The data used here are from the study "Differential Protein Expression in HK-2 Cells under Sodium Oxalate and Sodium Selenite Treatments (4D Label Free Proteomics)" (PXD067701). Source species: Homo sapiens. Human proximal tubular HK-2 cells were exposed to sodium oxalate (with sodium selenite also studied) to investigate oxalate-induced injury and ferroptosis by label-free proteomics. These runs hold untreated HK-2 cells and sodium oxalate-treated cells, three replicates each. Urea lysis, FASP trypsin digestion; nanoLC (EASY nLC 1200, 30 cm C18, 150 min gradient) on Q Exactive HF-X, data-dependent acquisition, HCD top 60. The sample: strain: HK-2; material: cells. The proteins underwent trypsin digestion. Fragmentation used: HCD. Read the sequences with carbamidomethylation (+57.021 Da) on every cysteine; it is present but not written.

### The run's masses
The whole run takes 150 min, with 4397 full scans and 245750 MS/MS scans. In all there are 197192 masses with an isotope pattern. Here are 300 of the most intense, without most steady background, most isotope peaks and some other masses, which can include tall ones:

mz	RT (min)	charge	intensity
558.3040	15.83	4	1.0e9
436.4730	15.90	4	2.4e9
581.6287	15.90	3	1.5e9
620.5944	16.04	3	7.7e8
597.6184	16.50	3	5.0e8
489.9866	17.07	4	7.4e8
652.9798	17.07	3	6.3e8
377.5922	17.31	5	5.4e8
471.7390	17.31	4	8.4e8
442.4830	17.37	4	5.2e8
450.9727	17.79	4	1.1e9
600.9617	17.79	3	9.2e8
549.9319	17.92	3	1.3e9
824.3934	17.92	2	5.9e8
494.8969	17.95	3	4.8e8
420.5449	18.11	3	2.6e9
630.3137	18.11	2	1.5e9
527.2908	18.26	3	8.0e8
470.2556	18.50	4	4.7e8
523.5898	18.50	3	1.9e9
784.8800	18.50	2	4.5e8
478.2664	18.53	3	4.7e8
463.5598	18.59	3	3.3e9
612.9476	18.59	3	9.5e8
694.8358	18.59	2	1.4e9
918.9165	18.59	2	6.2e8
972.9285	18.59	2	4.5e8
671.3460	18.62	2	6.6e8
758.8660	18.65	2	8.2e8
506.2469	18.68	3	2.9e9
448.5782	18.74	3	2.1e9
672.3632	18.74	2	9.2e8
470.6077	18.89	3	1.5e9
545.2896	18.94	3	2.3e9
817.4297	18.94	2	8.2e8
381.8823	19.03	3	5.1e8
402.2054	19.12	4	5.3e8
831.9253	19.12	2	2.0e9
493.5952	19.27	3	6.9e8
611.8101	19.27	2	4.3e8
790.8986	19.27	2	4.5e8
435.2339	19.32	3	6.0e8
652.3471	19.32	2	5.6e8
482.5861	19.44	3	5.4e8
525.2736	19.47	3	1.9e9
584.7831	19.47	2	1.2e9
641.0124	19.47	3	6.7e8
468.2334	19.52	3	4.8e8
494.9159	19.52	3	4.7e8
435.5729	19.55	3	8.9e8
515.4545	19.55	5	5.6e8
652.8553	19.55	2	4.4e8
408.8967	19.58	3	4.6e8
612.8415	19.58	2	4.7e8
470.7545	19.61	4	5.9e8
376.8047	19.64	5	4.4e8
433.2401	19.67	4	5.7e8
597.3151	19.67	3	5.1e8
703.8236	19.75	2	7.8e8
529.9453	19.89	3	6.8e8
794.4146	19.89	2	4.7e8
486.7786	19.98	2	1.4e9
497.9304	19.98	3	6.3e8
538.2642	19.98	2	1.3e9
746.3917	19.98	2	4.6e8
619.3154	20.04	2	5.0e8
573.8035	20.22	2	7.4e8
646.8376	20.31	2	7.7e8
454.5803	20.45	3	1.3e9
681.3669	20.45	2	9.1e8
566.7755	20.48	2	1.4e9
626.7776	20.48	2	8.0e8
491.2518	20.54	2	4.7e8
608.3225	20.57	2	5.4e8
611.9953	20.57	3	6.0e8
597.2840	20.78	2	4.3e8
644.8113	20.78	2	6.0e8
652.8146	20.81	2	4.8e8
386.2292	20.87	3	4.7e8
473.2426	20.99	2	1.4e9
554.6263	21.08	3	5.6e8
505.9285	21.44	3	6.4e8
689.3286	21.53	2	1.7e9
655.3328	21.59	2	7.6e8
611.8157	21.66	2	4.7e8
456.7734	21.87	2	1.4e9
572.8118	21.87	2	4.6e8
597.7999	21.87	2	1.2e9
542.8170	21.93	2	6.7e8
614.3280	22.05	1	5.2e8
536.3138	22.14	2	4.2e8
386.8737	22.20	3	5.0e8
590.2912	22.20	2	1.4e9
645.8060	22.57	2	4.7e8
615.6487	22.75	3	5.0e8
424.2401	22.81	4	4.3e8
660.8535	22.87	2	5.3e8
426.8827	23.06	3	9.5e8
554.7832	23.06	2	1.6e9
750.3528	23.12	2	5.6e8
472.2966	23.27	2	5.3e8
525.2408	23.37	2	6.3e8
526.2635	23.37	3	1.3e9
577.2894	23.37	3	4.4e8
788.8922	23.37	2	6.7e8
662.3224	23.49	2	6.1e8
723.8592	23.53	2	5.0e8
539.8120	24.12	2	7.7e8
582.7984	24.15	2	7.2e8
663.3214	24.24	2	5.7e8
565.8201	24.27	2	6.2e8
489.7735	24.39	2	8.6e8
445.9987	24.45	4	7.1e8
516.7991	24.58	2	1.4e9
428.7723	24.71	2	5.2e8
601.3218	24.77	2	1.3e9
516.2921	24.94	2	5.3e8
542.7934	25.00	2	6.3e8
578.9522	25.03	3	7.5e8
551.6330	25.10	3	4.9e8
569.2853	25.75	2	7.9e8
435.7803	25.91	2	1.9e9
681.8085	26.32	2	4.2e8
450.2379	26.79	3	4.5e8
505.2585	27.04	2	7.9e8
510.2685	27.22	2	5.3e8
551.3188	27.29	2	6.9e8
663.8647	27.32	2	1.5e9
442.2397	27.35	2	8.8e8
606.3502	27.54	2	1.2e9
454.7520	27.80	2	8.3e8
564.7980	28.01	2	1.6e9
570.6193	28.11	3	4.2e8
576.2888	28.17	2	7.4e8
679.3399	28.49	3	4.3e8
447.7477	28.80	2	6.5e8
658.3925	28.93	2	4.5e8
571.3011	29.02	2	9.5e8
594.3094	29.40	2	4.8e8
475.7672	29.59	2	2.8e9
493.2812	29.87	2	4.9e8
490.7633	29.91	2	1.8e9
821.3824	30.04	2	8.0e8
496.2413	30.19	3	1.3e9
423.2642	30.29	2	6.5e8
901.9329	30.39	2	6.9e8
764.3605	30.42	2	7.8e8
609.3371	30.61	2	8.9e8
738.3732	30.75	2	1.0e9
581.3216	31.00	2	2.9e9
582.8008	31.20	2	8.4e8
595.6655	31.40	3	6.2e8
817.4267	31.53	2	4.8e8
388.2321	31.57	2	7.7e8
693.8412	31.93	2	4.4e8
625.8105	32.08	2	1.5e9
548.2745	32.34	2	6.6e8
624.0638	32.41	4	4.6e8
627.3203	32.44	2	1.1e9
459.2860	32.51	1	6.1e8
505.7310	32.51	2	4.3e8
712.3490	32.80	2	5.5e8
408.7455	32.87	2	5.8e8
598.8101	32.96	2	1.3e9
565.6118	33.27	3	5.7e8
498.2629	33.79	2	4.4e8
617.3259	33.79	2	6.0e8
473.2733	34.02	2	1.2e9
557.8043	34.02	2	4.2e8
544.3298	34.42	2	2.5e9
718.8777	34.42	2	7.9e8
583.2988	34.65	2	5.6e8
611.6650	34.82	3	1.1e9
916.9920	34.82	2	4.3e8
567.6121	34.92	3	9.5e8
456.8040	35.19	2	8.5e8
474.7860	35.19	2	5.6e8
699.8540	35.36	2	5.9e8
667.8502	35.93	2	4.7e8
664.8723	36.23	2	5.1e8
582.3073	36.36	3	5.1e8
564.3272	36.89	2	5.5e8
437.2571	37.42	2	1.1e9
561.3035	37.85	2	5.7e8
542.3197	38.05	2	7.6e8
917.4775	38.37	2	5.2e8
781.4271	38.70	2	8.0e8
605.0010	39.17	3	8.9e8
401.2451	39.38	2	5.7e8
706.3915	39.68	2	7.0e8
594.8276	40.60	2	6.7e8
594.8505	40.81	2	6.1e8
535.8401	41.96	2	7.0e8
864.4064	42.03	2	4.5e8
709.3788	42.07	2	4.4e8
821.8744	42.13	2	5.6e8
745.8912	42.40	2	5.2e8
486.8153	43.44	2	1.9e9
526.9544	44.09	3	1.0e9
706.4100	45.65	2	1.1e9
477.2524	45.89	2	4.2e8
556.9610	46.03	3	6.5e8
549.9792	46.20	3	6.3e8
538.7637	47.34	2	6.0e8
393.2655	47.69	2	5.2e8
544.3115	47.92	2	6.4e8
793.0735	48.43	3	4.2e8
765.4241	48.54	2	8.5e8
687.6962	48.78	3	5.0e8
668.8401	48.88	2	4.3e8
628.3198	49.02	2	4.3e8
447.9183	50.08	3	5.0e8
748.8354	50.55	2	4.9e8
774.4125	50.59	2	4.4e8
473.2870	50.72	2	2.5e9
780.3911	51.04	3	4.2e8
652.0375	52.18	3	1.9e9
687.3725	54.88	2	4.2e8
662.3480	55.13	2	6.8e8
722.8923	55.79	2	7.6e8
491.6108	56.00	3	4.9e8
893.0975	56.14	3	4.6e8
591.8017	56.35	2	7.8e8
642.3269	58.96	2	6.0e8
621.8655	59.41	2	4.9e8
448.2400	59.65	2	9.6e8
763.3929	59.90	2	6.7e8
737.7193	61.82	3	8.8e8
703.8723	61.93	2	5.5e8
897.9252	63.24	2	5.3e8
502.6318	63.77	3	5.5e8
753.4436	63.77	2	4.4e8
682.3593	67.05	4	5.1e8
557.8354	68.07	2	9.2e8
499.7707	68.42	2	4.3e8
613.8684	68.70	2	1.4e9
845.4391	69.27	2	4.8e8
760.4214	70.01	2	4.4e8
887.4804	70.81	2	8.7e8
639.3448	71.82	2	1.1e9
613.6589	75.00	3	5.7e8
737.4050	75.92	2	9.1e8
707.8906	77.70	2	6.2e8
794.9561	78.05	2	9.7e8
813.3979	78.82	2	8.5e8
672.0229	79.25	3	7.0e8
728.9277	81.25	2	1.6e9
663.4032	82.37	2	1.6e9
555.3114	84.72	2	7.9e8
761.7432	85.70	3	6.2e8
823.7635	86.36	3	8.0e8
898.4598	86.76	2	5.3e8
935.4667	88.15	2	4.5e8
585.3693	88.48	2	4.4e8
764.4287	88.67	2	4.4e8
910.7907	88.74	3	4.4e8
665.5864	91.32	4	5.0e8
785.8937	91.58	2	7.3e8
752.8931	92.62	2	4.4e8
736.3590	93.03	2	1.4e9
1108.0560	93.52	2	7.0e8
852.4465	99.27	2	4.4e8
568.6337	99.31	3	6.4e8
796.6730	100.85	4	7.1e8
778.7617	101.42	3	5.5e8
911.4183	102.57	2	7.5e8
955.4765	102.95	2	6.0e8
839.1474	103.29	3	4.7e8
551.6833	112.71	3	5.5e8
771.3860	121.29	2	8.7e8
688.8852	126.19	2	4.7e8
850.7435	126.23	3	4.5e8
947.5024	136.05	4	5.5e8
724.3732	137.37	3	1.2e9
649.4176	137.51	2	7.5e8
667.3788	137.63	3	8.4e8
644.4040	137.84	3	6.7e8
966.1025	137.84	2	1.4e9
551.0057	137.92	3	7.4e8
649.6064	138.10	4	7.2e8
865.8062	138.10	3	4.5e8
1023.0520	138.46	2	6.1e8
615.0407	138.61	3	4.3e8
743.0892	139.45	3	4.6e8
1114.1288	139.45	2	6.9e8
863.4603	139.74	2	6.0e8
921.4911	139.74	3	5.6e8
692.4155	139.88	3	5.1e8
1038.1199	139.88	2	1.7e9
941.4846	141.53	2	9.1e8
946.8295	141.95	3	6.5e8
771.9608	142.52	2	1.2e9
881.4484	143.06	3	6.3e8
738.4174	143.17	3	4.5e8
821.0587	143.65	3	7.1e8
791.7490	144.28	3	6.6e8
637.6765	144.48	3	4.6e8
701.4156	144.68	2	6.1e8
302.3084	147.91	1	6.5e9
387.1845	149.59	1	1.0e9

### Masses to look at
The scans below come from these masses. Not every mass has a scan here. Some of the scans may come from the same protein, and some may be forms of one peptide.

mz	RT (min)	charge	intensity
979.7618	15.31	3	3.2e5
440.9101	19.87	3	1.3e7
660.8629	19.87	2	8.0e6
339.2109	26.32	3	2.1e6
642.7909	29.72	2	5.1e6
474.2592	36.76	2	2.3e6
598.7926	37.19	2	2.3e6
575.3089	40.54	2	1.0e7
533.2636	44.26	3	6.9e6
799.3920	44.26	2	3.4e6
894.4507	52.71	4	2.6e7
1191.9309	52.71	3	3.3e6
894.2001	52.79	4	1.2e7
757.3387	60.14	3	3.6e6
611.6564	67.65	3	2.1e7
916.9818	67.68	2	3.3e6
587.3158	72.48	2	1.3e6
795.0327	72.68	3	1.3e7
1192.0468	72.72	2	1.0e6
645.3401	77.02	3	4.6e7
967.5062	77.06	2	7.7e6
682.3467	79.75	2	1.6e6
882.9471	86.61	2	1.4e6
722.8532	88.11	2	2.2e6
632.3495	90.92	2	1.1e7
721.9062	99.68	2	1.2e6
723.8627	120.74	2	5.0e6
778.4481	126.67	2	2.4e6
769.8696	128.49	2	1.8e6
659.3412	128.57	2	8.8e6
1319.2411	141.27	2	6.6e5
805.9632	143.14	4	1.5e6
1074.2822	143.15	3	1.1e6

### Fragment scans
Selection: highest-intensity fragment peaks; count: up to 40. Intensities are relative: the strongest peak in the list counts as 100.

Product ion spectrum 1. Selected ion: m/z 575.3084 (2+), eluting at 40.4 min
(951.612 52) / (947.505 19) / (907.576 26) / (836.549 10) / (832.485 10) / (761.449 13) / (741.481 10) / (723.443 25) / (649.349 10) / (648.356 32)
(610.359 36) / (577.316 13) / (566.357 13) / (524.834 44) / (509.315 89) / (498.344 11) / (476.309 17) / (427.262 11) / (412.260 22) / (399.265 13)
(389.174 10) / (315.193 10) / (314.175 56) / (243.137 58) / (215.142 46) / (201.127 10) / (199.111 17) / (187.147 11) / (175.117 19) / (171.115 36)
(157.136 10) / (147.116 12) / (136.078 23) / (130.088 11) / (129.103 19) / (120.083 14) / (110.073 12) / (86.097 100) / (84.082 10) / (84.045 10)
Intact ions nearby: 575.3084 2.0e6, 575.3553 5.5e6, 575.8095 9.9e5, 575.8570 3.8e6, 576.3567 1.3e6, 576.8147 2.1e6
Marked peaks:
175.117,y1
577.316,y5
648.356,y6
761.449,y7
832.485,y8
947.505,y9
389.174,b4
86.097,immonium L/I
ID: TTDAIALAMSR [0.90]

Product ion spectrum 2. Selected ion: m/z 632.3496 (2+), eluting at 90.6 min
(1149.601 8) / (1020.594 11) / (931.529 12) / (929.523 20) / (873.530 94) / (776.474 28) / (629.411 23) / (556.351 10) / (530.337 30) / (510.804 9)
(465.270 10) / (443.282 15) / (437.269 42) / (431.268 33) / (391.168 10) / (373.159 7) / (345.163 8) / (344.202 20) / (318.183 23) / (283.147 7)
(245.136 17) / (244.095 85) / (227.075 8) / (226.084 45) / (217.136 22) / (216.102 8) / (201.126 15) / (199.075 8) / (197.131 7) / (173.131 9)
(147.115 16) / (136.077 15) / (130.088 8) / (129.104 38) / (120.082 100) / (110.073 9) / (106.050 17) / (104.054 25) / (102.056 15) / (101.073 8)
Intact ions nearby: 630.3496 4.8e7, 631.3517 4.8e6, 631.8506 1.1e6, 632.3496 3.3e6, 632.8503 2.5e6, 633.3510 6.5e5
Marked peaks:
147.115,y1
318.183,y3
431.268,y4
530.337,y5
629.411,y6
776.474,y7
873.530,y8
437.269,y8++
1020.594,y9
510.804,y9++
244.095,b2
391.168,b3
129.104,y1-H2O
130.088,y1-NH3
226.084,b2-H2O
373.159,b3-H2O
102.056,a1
216.102,a2
344.202,int. PFV
120.082,immonium F
ID: ENFPFVVLGNK [0.99]

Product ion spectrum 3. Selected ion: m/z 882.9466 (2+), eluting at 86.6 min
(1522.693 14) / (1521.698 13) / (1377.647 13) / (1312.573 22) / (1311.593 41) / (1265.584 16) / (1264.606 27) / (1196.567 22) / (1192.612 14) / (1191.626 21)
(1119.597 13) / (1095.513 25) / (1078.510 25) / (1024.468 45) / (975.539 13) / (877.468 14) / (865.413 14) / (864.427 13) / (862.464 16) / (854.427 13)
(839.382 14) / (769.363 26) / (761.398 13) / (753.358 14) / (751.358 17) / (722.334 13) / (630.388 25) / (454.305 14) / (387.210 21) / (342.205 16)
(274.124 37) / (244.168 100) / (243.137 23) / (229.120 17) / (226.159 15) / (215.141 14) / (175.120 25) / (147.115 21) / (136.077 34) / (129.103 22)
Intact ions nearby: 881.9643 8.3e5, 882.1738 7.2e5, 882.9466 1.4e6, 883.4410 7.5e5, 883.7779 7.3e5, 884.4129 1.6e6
Marked peaks:
175.120,y1
722.334,y6
1078.510,y9
274.124,b2
387.210,b3
ID: ICIIWDLQSCQATR via the M+1 peak [0.85]

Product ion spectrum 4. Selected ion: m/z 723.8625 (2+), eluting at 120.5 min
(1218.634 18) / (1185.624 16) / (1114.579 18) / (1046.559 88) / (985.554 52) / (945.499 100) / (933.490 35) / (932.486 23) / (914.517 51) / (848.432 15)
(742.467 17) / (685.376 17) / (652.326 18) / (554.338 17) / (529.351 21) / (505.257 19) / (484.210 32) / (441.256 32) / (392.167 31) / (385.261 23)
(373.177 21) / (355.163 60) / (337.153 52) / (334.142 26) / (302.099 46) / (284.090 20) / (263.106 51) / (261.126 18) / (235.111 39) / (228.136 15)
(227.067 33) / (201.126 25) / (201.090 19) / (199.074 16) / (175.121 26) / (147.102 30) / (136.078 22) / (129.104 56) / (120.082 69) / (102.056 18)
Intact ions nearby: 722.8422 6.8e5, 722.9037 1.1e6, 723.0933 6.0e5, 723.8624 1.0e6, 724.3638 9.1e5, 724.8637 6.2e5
Marked peaks:
441.256,y3
554.338,y4
685.376,y5
848.432,y6
945.499,y7
1046.559,y8
302.099,b3
129.104,y1-H2O
1185.624,y10-NH3
227.067,b2-H2O
284.090,b3-H2O
484.210,b5-H2O
102.056,a1
392.167,int. PYM
120.082,immonium F
136.078,immonium Y
ID: EDGVTPYMIFFK [0.99]

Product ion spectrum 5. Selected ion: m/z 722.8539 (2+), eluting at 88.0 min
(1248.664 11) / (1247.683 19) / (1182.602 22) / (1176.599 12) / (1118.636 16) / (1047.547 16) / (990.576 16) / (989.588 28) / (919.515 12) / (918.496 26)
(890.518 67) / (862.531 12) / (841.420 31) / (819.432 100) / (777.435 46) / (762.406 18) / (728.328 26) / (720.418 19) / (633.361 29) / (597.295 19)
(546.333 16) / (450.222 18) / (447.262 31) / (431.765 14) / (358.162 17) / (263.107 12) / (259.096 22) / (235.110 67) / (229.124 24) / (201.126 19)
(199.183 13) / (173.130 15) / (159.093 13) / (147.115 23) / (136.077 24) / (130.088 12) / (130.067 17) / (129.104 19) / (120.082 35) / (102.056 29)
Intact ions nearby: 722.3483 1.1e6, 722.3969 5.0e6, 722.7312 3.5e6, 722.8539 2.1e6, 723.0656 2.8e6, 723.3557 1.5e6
Marked peaks:
147.115,y1
450.222,y4
597.295,y5
728.328,y6
841.420,y7
1182.602,y11
263.107,b2
129.104,y1-H2O
130.088,y1-NH3
235.110,a2
120.082,immonium F
ID: DFGGNIIMFSTDK [0.99]

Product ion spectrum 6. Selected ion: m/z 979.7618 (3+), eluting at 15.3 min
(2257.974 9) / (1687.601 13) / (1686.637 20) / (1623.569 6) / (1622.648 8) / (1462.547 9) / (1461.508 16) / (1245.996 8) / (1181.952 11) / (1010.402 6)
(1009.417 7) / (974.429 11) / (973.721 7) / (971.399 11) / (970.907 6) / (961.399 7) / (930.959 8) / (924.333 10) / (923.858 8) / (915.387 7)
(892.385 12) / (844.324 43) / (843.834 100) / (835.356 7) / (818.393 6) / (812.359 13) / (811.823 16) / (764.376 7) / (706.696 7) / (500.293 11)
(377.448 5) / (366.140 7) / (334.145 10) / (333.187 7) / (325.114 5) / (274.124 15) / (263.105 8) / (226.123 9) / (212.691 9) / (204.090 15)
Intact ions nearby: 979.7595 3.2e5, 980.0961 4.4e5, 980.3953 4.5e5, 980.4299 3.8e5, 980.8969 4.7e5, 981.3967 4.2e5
Marked peaks:
1009.417,y18++
1181.952,y21++
1245.996,y22++
263.105,b2
334.145,b3
ID: FDALKDDDSGDHDQNEENSTQKDGEK [0.60]

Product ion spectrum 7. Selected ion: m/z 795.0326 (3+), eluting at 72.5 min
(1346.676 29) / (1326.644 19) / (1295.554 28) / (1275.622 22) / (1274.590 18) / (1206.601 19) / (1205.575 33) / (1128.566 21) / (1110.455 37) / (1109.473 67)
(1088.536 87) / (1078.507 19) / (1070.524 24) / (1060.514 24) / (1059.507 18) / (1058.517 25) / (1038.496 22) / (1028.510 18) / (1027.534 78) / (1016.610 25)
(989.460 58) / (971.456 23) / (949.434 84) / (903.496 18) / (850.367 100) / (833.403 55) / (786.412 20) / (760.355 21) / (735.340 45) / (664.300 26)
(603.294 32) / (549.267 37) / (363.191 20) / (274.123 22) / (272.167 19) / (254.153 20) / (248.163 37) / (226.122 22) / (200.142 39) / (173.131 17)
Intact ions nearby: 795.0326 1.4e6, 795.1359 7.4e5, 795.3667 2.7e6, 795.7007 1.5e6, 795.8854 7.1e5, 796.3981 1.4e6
Marked peaks:
248.163,y2
363.191,y3
549.267,y4
664.300,y5
735.340,y6
850.367,y7
949.434,y8
1109.473,y9
1295.554,y10
272.167,b3
760.355,b7
989.460,b10
1088.536,b11
254.153,b3-H2O
971.456,b10-H2O
1070.524,b11-H2O
ID: LGTYMGHTGAVWCVDADWDTK [0.99]

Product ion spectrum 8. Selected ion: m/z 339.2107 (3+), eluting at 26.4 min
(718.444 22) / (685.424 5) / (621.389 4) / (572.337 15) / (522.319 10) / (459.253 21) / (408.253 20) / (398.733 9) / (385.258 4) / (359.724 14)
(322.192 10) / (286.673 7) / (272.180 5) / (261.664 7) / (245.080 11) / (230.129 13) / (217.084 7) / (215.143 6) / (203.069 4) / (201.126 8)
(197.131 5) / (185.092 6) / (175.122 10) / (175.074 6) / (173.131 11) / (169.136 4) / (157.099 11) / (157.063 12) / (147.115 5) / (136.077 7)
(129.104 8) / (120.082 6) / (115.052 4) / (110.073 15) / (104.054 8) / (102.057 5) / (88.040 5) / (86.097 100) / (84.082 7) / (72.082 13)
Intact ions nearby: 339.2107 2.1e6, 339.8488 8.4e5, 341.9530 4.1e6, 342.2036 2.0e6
Marked peaks:
175.122,y1
272.180,y2
385.258,y3
522.319,y4
261.664,y4++
621.389,y5
718.444,y6
359.724,y6++
408.253,y7++
201.126,b2
173.131,a2
157.099,int. SP-CO
169.136,int. PV-CO
185.092,int. SP
197.131,int. PV
72.082,immonium V
86.097,immonium L/I
110.073,immonium H
ID: ISPPVHLPR [0.99]

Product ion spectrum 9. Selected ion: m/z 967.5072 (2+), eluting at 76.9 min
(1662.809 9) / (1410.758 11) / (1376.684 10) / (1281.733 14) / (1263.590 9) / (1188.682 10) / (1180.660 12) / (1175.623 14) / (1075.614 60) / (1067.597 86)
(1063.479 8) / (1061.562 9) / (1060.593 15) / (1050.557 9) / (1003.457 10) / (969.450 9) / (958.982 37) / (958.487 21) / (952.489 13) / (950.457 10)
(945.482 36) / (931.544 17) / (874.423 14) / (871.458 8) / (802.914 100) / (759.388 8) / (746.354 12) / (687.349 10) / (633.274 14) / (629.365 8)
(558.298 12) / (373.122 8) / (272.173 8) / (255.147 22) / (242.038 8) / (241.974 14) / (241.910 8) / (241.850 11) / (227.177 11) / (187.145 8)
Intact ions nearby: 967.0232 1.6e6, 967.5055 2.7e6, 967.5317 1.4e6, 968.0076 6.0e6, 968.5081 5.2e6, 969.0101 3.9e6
Marked peaks:
272.173,y2
558.298,y5
931.544,y8
1060.593,y9
1175.623,y10
802.914,y13++
759.388,b6
874.423,b7
1003.457,b8
1263.590,b10
1376.684,b11
1662.809,b14
255.147,y2-NH3
187.145,a2
958.487,parent-H2O++
958.982,parent-NH3++
227.177,int. LI
ID: TLDSWRDEFLIQASPR [0.90]

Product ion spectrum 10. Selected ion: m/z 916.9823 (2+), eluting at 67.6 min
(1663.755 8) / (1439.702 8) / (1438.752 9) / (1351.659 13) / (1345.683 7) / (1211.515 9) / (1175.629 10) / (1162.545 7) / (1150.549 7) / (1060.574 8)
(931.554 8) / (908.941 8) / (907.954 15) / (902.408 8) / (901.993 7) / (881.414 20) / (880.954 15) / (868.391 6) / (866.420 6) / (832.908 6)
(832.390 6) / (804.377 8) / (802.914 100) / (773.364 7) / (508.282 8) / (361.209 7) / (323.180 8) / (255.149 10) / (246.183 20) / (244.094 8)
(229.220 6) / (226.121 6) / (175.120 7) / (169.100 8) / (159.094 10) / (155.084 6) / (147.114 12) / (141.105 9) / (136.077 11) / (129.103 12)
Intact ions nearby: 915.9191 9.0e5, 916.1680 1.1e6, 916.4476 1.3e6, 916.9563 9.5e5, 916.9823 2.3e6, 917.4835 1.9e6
Relative to scan 9, this peptide measures about 101.05 Da lighter. The peaks in common include that scan's y8, y9, y10 and y13++. Moved by the same mass: scan 9's b7 to 773.364 (b6 here), b8 to 902.408 (b7 here), b10 to 1162.545 (b9 here).
Marked peaks:
175.120,y1
931.554,y8
1060.574,y9
1175.629,y10
802.914,y13++
773.364,b6
902.408,b7
1162.545,b9
255.149,y2-NH3
907.954,parent-H2O++
159.094,immonium W
ID: LDSWRDEFLIQASPR [0.85]

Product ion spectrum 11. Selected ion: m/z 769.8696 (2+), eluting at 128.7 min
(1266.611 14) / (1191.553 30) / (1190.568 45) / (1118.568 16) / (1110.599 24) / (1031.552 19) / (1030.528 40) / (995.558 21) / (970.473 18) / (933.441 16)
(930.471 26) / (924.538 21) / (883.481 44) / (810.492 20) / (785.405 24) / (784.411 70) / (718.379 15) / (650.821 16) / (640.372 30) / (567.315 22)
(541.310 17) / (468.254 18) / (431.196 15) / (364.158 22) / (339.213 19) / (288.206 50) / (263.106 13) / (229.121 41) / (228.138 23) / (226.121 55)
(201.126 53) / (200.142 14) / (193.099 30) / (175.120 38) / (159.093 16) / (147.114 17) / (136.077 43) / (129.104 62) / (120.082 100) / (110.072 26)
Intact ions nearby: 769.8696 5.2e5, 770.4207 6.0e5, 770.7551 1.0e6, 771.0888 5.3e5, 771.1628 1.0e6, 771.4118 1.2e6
Marked peaks:
175.120,y1
288.206,y2
784.411,y6
883.481,y7
1030.528,y8
1190.568,y9
650.821,y10-H2O++
193.099,a2
120.082,immonium F
136.077,immonium Y
ID: GYQCFVSFFDLR [0.99]

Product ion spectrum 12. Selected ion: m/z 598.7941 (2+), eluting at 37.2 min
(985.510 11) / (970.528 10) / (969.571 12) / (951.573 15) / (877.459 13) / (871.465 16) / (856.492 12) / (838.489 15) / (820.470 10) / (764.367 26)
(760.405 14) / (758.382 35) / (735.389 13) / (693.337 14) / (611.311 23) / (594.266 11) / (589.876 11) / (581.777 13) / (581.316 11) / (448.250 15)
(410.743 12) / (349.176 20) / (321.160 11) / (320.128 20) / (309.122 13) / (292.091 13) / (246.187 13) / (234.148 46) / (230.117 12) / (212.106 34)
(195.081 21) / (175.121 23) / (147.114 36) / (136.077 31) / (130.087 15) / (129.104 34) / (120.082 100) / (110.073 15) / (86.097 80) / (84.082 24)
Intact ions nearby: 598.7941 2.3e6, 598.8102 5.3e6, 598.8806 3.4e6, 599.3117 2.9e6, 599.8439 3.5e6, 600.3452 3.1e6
Marked peaks:
147.114,y1
594.266,y5
693.337,y6
764.367,y7
877.459,y8
320.128,b3
129.104,y1-H2O
130.087,y1-NH3
84.082,immonium K-NH3
86.097,immonium L/I
120.082,immonium F
ID: DGFLAVCSEAK [0.99]

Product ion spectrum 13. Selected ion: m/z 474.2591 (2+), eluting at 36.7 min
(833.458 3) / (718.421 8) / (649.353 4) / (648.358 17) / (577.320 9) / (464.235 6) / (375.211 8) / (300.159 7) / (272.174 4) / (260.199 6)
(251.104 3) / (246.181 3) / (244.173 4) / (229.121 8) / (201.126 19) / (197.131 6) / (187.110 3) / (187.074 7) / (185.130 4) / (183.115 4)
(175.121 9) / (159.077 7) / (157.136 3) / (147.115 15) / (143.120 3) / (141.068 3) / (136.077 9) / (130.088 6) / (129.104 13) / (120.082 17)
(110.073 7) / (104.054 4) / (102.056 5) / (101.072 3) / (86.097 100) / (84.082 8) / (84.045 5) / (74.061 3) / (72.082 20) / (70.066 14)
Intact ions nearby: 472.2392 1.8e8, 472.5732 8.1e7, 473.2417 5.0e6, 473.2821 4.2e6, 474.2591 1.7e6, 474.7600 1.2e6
Relative to scan 1, this peptide measures about 202.10 Da lighter. Shared peaks include that scan's y1, y5 and y6. Moved by the same mass: scan 1's b4 to 187.074 (b2 here).
Marked peaks:
175.121,y1
464.235,y4
577.320,y5
648.358,y6
187.074,b2
300.159,b3
159.077,a2
157.136,int. AI-CO
185.130,int. AI
86.097,immonium L/I
104.054,immonium M
ID: DAIALAMSR [0.99]

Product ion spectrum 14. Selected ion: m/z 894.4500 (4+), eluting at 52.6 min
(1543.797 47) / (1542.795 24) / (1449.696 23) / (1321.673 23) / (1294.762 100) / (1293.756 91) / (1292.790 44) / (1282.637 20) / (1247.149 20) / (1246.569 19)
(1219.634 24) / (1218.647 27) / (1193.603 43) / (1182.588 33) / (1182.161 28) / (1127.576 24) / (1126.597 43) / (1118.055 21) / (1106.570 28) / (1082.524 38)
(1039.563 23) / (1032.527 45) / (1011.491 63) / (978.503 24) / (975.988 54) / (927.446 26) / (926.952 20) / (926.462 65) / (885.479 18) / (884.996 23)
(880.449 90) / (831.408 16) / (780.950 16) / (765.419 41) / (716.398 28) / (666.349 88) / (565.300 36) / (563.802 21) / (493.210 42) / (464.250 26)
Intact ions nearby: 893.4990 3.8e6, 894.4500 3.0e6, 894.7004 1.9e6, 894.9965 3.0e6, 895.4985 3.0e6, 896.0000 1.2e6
Marked peaks:
464.250,y4
565.300,y5
666.349,y6
765.419,y7
880.449,y8
1011.491,y9
1082.524,y10
1039.563,b10
1126.597,b11
563.802,b11++
975.988,b18++
1032.527,b19++
ID: TERPVNSAALSPNYDHVVLGGGQEAMDVTTTSTR via the M+1 peak [0.80]; alternatively TERPVNSAALSPNYDHVVLGGGQ[+0.9840]EAMDVTTTSTR [0.05]
Deamidation and a 13C precursor both add about 1 Da.

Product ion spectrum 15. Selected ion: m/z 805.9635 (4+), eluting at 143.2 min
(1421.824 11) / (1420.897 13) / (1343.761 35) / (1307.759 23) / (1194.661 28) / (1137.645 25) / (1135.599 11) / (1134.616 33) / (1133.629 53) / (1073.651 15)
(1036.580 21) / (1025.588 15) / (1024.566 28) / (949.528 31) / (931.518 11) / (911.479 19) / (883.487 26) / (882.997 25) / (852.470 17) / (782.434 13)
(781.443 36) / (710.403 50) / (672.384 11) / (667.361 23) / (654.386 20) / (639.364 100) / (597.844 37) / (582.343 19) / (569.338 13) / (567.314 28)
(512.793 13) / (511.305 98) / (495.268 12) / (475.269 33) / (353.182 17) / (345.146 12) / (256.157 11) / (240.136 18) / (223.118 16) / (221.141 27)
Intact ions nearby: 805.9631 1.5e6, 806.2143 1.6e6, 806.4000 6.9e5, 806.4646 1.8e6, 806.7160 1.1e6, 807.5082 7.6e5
Marked peaks:
511.305,y5
256.157,y5++
582.343,y6
639.364,y7
710.403,y8
781.443,y9
852.470,y10
949.528,y11
475.269,y11++
1133.629,y13
567.314,y13++
1343.761,y15
672.384,y15++
667.361,b7
911.479,b9
1024.566,b10
512.793,b10++
1137.645,b11
569.338,b11++
597.844,b12++
1307.759,b13
654.386,b13++
882.997,b17++
883.487,a9
240.136,int. AAP
345.146,int. TNE
ID: VRGPDAAPFLLGLLTNELPLPSPAAAGAPPAAR [0.99]

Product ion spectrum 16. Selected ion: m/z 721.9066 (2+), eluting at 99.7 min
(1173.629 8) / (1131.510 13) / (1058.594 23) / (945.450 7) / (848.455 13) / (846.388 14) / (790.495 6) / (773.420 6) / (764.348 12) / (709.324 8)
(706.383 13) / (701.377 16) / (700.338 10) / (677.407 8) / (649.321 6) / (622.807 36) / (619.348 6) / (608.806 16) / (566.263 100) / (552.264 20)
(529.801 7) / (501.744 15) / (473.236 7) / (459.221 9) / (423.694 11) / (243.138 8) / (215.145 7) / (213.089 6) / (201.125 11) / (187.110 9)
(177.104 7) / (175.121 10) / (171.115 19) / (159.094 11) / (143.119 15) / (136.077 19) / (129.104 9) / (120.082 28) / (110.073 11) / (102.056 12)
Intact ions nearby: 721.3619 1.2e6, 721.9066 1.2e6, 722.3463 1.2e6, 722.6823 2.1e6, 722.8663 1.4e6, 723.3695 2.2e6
Marked peaks:
175.121,y1
848.455,y7
1058.594,y9
529.801,y9++
1173.629,y10
171.115,b2
143.119,a2
120.082,immonium F
ID: AVVDPLFGMQPIR [0.99]

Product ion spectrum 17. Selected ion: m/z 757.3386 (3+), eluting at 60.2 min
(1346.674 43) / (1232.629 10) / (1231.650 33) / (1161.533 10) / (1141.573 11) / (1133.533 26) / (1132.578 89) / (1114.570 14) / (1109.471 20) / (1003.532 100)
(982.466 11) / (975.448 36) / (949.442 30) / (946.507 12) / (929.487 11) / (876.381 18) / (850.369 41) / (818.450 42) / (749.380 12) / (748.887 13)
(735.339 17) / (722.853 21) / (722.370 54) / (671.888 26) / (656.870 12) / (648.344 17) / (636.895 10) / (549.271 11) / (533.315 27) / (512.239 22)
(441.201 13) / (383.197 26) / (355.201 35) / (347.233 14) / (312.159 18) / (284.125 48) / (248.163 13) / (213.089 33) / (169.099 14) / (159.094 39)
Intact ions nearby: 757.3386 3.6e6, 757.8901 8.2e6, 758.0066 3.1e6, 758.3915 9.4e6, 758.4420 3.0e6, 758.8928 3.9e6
Against scan 7, this peptide measures about 113.08 Da lighter. The peaks in common include that scan's y2, y4, y6, y7, y8 and y9. Shifted by that mass: scan 7's b10 to 876.381 (b9 here), b11 to 975.448 (b10 here).
Marked peaks:
248.163,y2
549.271,y4
735.339,y6
850.369,y7
949.442,y8
1109.471,y9
876.381,b9
975.448,b10
1161.533,b11
1133.533,a11
159.094,immonium W
ID: GTYMGHTGAVWCVDADWDTK [0.90]

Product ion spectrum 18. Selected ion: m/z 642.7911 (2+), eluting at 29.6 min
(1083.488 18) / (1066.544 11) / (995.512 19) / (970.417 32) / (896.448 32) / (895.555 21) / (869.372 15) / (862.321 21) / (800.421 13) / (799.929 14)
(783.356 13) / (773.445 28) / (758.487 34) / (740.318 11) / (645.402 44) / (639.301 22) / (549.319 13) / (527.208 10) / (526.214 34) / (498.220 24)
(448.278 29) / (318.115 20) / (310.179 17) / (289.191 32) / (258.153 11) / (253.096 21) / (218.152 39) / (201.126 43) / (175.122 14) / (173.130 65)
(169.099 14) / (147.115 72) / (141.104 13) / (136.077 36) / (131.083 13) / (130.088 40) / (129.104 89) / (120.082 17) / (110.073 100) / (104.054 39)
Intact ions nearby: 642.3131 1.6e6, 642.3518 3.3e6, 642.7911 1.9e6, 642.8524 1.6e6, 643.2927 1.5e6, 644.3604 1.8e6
Marked peaks:
147.115,y1
310.179,y2
253.096,b2
862.321,b7
129.104,y1-H2O
130.088,y1-NH3
104.054,immonium M
110.073,immonium H
120.082,immonium F
136.077,immonium Y
ID: HDEMFSDIYK [0.45]

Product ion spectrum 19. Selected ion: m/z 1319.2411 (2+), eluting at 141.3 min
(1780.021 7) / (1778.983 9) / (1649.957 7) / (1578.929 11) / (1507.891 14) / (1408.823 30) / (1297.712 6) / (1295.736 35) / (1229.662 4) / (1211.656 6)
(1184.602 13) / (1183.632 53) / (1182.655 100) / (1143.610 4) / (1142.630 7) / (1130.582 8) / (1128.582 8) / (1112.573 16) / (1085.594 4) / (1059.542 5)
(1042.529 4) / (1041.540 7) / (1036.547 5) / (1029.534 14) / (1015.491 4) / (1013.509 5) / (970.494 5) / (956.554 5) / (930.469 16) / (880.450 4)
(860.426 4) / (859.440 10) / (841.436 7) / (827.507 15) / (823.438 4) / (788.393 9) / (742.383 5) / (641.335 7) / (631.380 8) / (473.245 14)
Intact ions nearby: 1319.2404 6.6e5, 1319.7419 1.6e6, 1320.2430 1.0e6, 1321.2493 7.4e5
Marked peaks:
631.380,y6
827.507,y8
956.554,y9
1085.594,y10
1182.655,y11
1295.736,y12
1408.823,y13
1507.891,y14
1578.929,y15
1649.957,y16
1778.983,y17
1059.542,b10
1130.582,b11
1229.662,b12
742.383,b7-H2O
970.494,b9-H2O
1041.540,b10-H2O
1112.573,b11-H2O
1211.656,b12-H2O
473.245,int. PVFE
ID: TVPVFESVEAAVLLPEEPVSQLGVK [0.90]

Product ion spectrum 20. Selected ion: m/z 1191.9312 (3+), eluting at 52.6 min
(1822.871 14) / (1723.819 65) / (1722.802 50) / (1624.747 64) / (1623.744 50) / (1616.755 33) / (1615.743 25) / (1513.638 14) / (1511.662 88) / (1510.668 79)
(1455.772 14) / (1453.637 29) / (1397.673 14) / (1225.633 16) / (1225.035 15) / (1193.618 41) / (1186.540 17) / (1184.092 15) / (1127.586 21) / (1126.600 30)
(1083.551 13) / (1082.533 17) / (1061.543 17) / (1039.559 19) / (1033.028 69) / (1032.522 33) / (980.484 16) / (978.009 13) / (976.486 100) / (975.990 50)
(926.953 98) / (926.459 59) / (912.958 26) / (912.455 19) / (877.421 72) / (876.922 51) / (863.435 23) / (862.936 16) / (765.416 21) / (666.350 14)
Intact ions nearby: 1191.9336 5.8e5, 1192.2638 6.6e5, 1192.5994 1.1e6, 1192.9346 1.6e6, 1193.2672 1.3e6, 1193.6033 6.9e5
Marked peaks:
666.350,y6
765.416,y7
1082.533,y10
1453.637,y14
1510.668,y15
1623.744,y16
1722.802,y17
926.459,b9
1039.559,b10
1126.600,b11
1615.743,b15
876.922,b16++
975.990,b18++
1032.522,b19++
877.421,b16++ 13C
976.486,b18++ 13C
1033.028,b19++ 13C
1511.662,y15 13C
1616.755,b15 13C
1624.747,y16 13C
1723.819,y17 13C
ID: TERPVNSAALSPNYDHVVLGGGQEAMDVTTTSTR [0.90]

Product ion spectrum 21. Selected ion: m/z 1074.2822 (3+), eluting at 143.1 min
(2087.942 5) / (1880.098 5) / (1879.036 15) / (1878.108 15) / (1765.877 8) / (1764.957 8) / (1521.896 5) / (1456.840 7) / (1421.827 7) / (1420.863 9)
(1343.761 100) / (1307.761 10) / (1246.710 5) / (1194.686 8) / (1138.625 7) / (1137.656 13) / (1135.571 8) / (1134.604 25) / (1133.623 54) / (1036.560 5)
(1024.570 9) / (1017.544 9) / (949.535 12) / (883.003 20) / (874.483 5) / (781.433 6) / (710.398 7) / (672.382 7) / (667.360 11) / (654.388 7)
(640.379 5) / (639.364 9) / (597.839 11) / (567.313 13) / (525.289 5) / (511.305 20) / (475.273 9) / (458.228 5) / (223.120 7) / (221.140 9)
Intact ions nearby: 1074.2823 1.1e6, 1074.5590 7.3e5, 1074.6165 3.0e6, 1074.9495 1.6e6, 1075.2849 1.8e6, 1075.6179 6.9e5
The same neutral mass as scan 15, in a different charge state and at about the same time. Recurring here: scan 15's y8, y9, y11, y11++, y13, y13++, y15 and y15++.
Marked peaks:
511.305,y5
639.364,y7
710.398,y8
781.433,y9
949.535,y11
475.273,y11++
1036.560,y12
1133.623,y13
567.313,y13++
1246.710,y14
1343.761,y15
672.382,y15++
1456.840,y16
525.289,b5
667.360,b7
1024.570,b10
1137.656,b11
1194.686,b12
597.839,b12++
1307.761,b13
654.388,b13++
1420.863,b14
1521.896,b15
1764.957,b17
883.003,b17++
874.483,b17-NH3++
458.228,int. LTNE
ID: VRGPDAAPFLLGLLTNELPLPSPAAAGAPPAAR [0.99]

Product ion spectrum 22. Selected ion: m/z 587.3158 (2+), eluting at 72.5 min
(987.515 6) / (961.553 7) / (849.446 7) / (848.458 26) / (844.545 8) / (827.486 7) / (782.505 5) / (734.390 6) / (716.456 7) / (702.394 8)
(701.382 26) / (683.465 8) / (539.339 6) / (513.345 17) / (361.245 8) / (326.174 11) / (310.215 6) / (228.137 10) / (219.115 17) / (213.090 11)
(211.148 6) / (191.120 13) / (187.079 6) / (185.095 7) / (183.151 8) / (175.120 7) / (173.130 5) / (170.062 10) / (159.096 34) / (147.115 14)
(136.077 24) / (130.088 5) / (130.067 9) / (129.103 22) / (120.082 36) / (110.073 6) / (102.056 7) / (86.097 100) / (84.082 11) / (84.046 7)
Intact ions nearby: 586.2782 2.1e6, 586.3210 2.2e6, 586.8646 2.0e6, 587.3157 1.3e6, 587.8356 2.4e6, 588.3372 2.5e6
Marked peaks:
175.120,y1
701.382,y6
848.458,y7
213.090,b2
326.174,b3
185.095,a2
183.151,int. PL-CO
211.148,int. PL
84.046,immonium Q-NH3
86.097,immonium L/I
120.082,immonium F
ID: DPLFGMQPIR [0.65]

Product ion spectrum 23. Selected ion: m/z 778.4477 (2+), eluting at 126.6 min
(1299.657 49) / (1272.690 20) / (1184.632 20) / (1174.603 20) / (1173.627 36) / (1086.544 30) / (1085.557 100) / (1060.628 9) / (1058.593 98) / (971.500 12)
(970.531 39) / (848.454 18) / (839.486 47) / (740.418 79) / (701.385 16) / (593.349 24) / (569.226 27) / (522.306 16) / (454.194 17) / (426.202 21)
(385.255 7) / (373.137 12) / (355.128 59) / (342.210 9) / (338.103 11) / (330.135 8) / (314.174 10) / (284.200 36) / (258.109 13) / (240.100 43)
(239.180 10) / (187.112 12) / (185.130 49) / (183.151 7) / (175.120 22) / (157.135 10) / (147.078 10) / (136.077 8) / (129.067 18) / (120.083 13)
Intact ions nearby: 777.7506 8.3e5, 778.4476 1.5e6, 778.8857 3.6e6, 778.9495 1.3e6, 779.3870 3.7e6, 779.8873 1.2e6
Relative to scan 16, the neutral mass is about 113.08 Da heavier. The peaks in common include that scan's y1, y7, y9 and y10. Moved by the same mass: that scan's b2 to 284.200 (b3 here).
Marked peaks:
175.120,y1
701.385,y6
848.454,y7
1058.593,y9
1173.627,y10
1272.690,y11
185.130,b2
284.200,b3
157.135,a2
314.174,int. VVD
120.083,immonium F
ID: LAVVDPLFGMQPIR [0.99]

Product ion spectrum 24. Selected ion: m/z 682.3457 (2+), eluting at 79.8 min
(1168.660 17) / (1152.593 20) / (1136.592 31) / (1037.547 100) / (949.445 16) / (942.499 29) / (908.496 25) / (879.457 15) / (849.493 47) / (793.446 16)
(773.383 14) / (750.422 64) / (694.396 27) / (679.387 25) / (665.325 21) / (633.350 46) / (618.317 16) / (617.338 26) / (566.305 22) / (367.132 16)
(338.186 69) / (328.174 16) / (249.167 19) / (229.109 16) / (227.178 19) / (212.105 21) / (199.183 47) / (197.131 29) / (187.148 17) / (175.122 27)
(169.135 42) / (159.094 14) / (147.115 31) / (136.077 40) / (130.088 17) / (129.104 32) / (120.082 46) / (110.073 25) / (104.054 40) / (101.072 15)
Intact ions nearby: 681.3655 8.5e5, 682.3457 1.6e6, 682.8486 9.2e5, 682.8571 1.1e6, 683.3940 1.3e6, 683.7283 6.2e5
Marked peaks:
175.122,y1
338.186,y2
566.305,y4
679.387,y5
750.422,y6
849.493,y7
1037.547,y9
1152.593,y10
212.105,b2
367.132,b4-NH3
104.054,immonium M
136.077,immonium Y
ID: NPDGMVALLDYR [0.99]

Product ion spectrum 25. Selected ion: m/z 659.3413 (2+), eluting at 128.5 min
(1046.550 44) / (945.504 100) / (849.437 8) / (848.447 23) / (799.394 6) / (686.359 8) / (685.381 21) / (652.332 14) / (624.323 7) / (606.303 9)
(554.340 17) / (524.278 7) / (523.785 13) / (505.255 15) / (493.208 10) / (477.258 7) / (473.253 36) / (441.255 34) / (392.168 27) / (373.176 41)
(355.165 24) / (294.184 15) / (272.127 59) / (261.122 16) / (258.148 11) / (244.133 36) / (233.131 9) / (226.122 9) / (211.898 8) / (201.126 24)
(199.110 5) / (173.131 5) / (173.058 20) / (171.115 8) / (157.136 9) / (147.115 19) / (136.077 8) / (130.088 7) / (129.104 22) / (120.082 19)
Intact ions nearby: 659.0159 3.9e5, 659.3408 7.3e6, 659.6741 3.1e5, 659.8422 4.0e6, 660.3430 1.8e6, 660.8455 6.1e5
Relative to scan 4, the neutral mass is about 129.04 Da lighter. Recurring here: scan 4's y3, y4, y5, y6, y7 and y8. Moved by the same mass: that scan's b3 to 173.058 (b2 here).
Marked peaks:
147.115,y1
294.184,y2
441.255,y3
554.340,y4
685.381,y5
848.447,y6
945.504,y7
473.253,y7++
1046.550,y8
173.058,b2
272.127,b3
373.176,b4
129.104,y1-H2O
130.088,y1-NH3
355.165,b4-H2O
244.133,a3
171.115,int. TP-CO
173.131,int. VT-CO
199.110,int. TP
201.126,int. VT
258.148,int. GVT
392.168,int. PYM
505.255,int. PYMI
799.394,int. PYMIFF
120.082,immonium F
136.077,immonium Y
ID: DGVTPYMIFFK [0.99]

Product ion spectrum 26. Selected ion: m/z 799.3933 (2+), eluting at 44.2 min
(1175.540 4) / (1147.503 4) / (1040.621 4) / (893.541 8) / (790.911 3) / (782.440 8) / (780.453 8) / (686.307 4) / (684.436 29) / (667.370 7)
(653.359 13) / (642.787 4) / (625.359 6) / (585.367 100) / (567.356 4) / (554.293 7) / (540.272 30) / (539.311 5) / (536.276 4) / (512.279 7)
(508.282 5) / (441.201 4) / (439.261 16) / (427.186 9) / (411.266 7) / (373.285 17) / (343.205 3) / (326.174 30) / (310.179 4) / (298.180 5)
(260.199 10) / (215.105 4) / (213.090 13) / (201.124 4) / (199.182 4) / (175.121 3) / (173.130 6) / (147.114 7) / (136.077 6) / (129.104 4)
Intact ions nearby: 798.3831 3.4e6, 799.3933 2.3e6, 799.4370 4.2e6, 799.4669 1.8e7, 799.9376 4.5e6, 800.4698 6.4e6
Marked peaks:
147.114,y1
310.179,y2
1147.503,y9
642.787,y10++
686.307,y11++
129.104,y1-H2O
199.182,a2
136.077,immonium Y
ID: LISHDEMFSDIYK [0.90]

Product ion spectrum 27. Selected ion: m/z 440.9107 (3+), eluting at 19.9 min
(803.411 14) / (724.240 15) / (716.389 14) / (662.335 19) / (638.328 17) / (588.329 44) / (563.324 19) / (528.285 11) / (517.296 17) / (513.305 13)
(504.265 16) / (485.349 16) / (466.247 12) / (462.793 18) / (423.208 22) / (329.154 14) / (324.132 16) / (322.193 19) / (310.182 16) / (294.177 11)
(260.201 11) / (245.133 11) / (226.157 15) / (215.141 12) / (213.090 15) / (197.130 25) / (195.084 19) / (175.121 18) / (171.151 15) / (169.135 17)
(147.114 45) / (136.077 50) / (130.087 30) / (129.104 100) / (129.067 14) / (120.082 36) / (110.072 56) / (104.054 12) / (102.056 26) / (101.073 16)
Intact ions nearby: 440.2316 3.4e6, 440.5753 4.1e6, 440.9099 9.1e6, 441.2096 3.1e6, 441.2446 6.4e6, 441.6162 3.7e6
Marked peaks:
147.114,y1
260.201,y2
517.296,y4
588.329,y5
716.389,y7
226.157,b2
504.265,b4
662.335,b6
129.104,y1-H2O
130.087,y1-NH3
102.056,immonium E
104.054,immonium M
120.082,immonium F
ID: KPFMTGAAEQIK [0.99]

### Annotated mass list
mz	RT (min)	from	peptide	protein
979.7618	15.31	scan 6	FDALKDDDSGDHDQNEENSTQKDGEK (uncertain)	EIF4E2, if the peptide is right
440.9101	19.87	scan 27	KPFMTGAAEQIK	TPT1 (or a close relative)
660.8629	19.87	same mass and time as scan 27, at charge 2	KPFMTGAAEQIK	TPT1 (or a close relative)
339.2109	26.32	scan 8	ISPPVHLPR	NRP2
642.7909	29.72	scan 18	HDEMFSDIYK (only a guess)	TPT1, if the peptide is right
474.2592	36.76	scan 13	DAIALAMSR	PSMB9
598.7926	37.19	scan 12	DGFLAVCSEAK	ASNS
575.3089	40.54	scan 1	TTDAIALAMSR	PSMB9
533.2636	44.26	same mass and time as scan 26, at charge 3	LISHDEMFSDIYK	TPT1
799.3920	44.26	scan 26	LISHDEMFSDIYK	TPT1
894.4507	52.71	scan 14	TERPVNSAALSPNYDHVVLGGGQEAMDVTTTSTR via the M+1 peak (uncertain)	EIF3I
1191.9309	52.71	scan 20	TERPVNSAALSPNYDHVVLGGGQEAMDVTTTSTR	EIF3I
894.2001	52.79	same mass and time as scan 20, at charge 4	TERPVNSAALSPNYDHVVLGGGQEAMDVTTTSTR	EIF3I
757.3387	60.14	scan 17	GTYMGHTGAVWCVDADWDTK	EIF3I
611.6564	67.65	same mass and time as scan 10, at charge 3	LDSWRDEFLIQASPR	RAB7A
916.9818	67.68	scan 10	LDSWRDEFLIQASPR	RAB7A
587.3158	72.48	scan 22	DPLFGMQPIR (uncertain)	ASNS, if the peptide is right
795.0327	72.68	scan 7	LGTYMGHTGAVWCVDADWDTK	EIF3I
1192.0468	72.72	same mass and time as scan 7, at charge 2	LGTYMGHTGAVWCVDADWDTK	EIF3I
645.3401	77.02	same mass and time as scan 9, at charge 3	TLDSWRDEFLIQASPR	RAB7A
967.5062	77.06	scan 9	TLDSWRDEFLIQASPR	RAB7A
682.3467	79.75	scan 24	NPDGMVALLDYR	TPT1
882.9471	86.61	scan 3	ICIIWDLQSCQATR via the M+1 peak	TBL3
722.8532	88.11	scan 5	DFGGNIIMFSTDK	EIF3I
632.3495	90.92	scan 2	ENFPFVVLGNK	RAB7A
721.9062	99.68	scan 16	AVVDPLFGMQPIR	ASNS
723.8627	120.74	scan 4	EDGVTPYMIFFK	TPT1
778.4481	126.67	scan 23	LAVVDPLFGMQPIR	ASNS
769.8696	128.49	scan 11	GYQCFVSFFDLR	EIF3I
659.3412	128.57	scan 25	DGVTPYMIFFK	TPT1
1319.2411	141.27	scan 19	TVPVFESVEAAVLLPEEPVSQLGVK	TBL3
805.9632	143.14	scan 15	VRGPDAAPFLLGLLTNELPLPSPAAAGAPPAAR	IBA57
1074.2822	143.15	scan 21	VRGPDAAPFLLGLLTNELPLPSPAAAGAPPAAR	IBA57

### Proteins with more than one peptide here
- Scans 1 and 13: 2 peptides of Proteasome subunit beta type-9 (PSMB9, P28065). These scans cover residues 175-185 of its 219 residues.
- Scans 2, 9 and 10: 3 peptides of Ras-related protein Rab-7a (RAB7A, P51149). These scans cover residues 98-113 and 116-126 of its 207 residues.
- Scans 3 and 19: 2 peptides of Transducin beta-like protein 3 (TBL3, Q12788). These scans cover residues 218-256 of its 808 residues.
- Scans 4, 24, 25, 26 and 27: 5 peptides of Translationally-controlled tumor protein (TPT1, P13693). These scans cover residues 7-19, 112-123 and 141-164 of its 172 residues. 1 of the peptides could also come from a close relative. Scan 18 may belong here too.
- Scans 5, 7, 11, 14, 17 and 20: 5 peptides of Eukaryotic translation initiation factor 3 subunit I (EIF3I, Q13347). These scans cover residues 45-65, 102-114, 117-128 and 228-261 of its 325 residues.
- Scans 12, 16 and 23: 3 peptides of Asparagine synthetase [glutamine-hydrolyzing] (ASNS, P08243). These scans cover residues 50-63 and 152-162 of its 561 residues. Scan 22 may belong here too.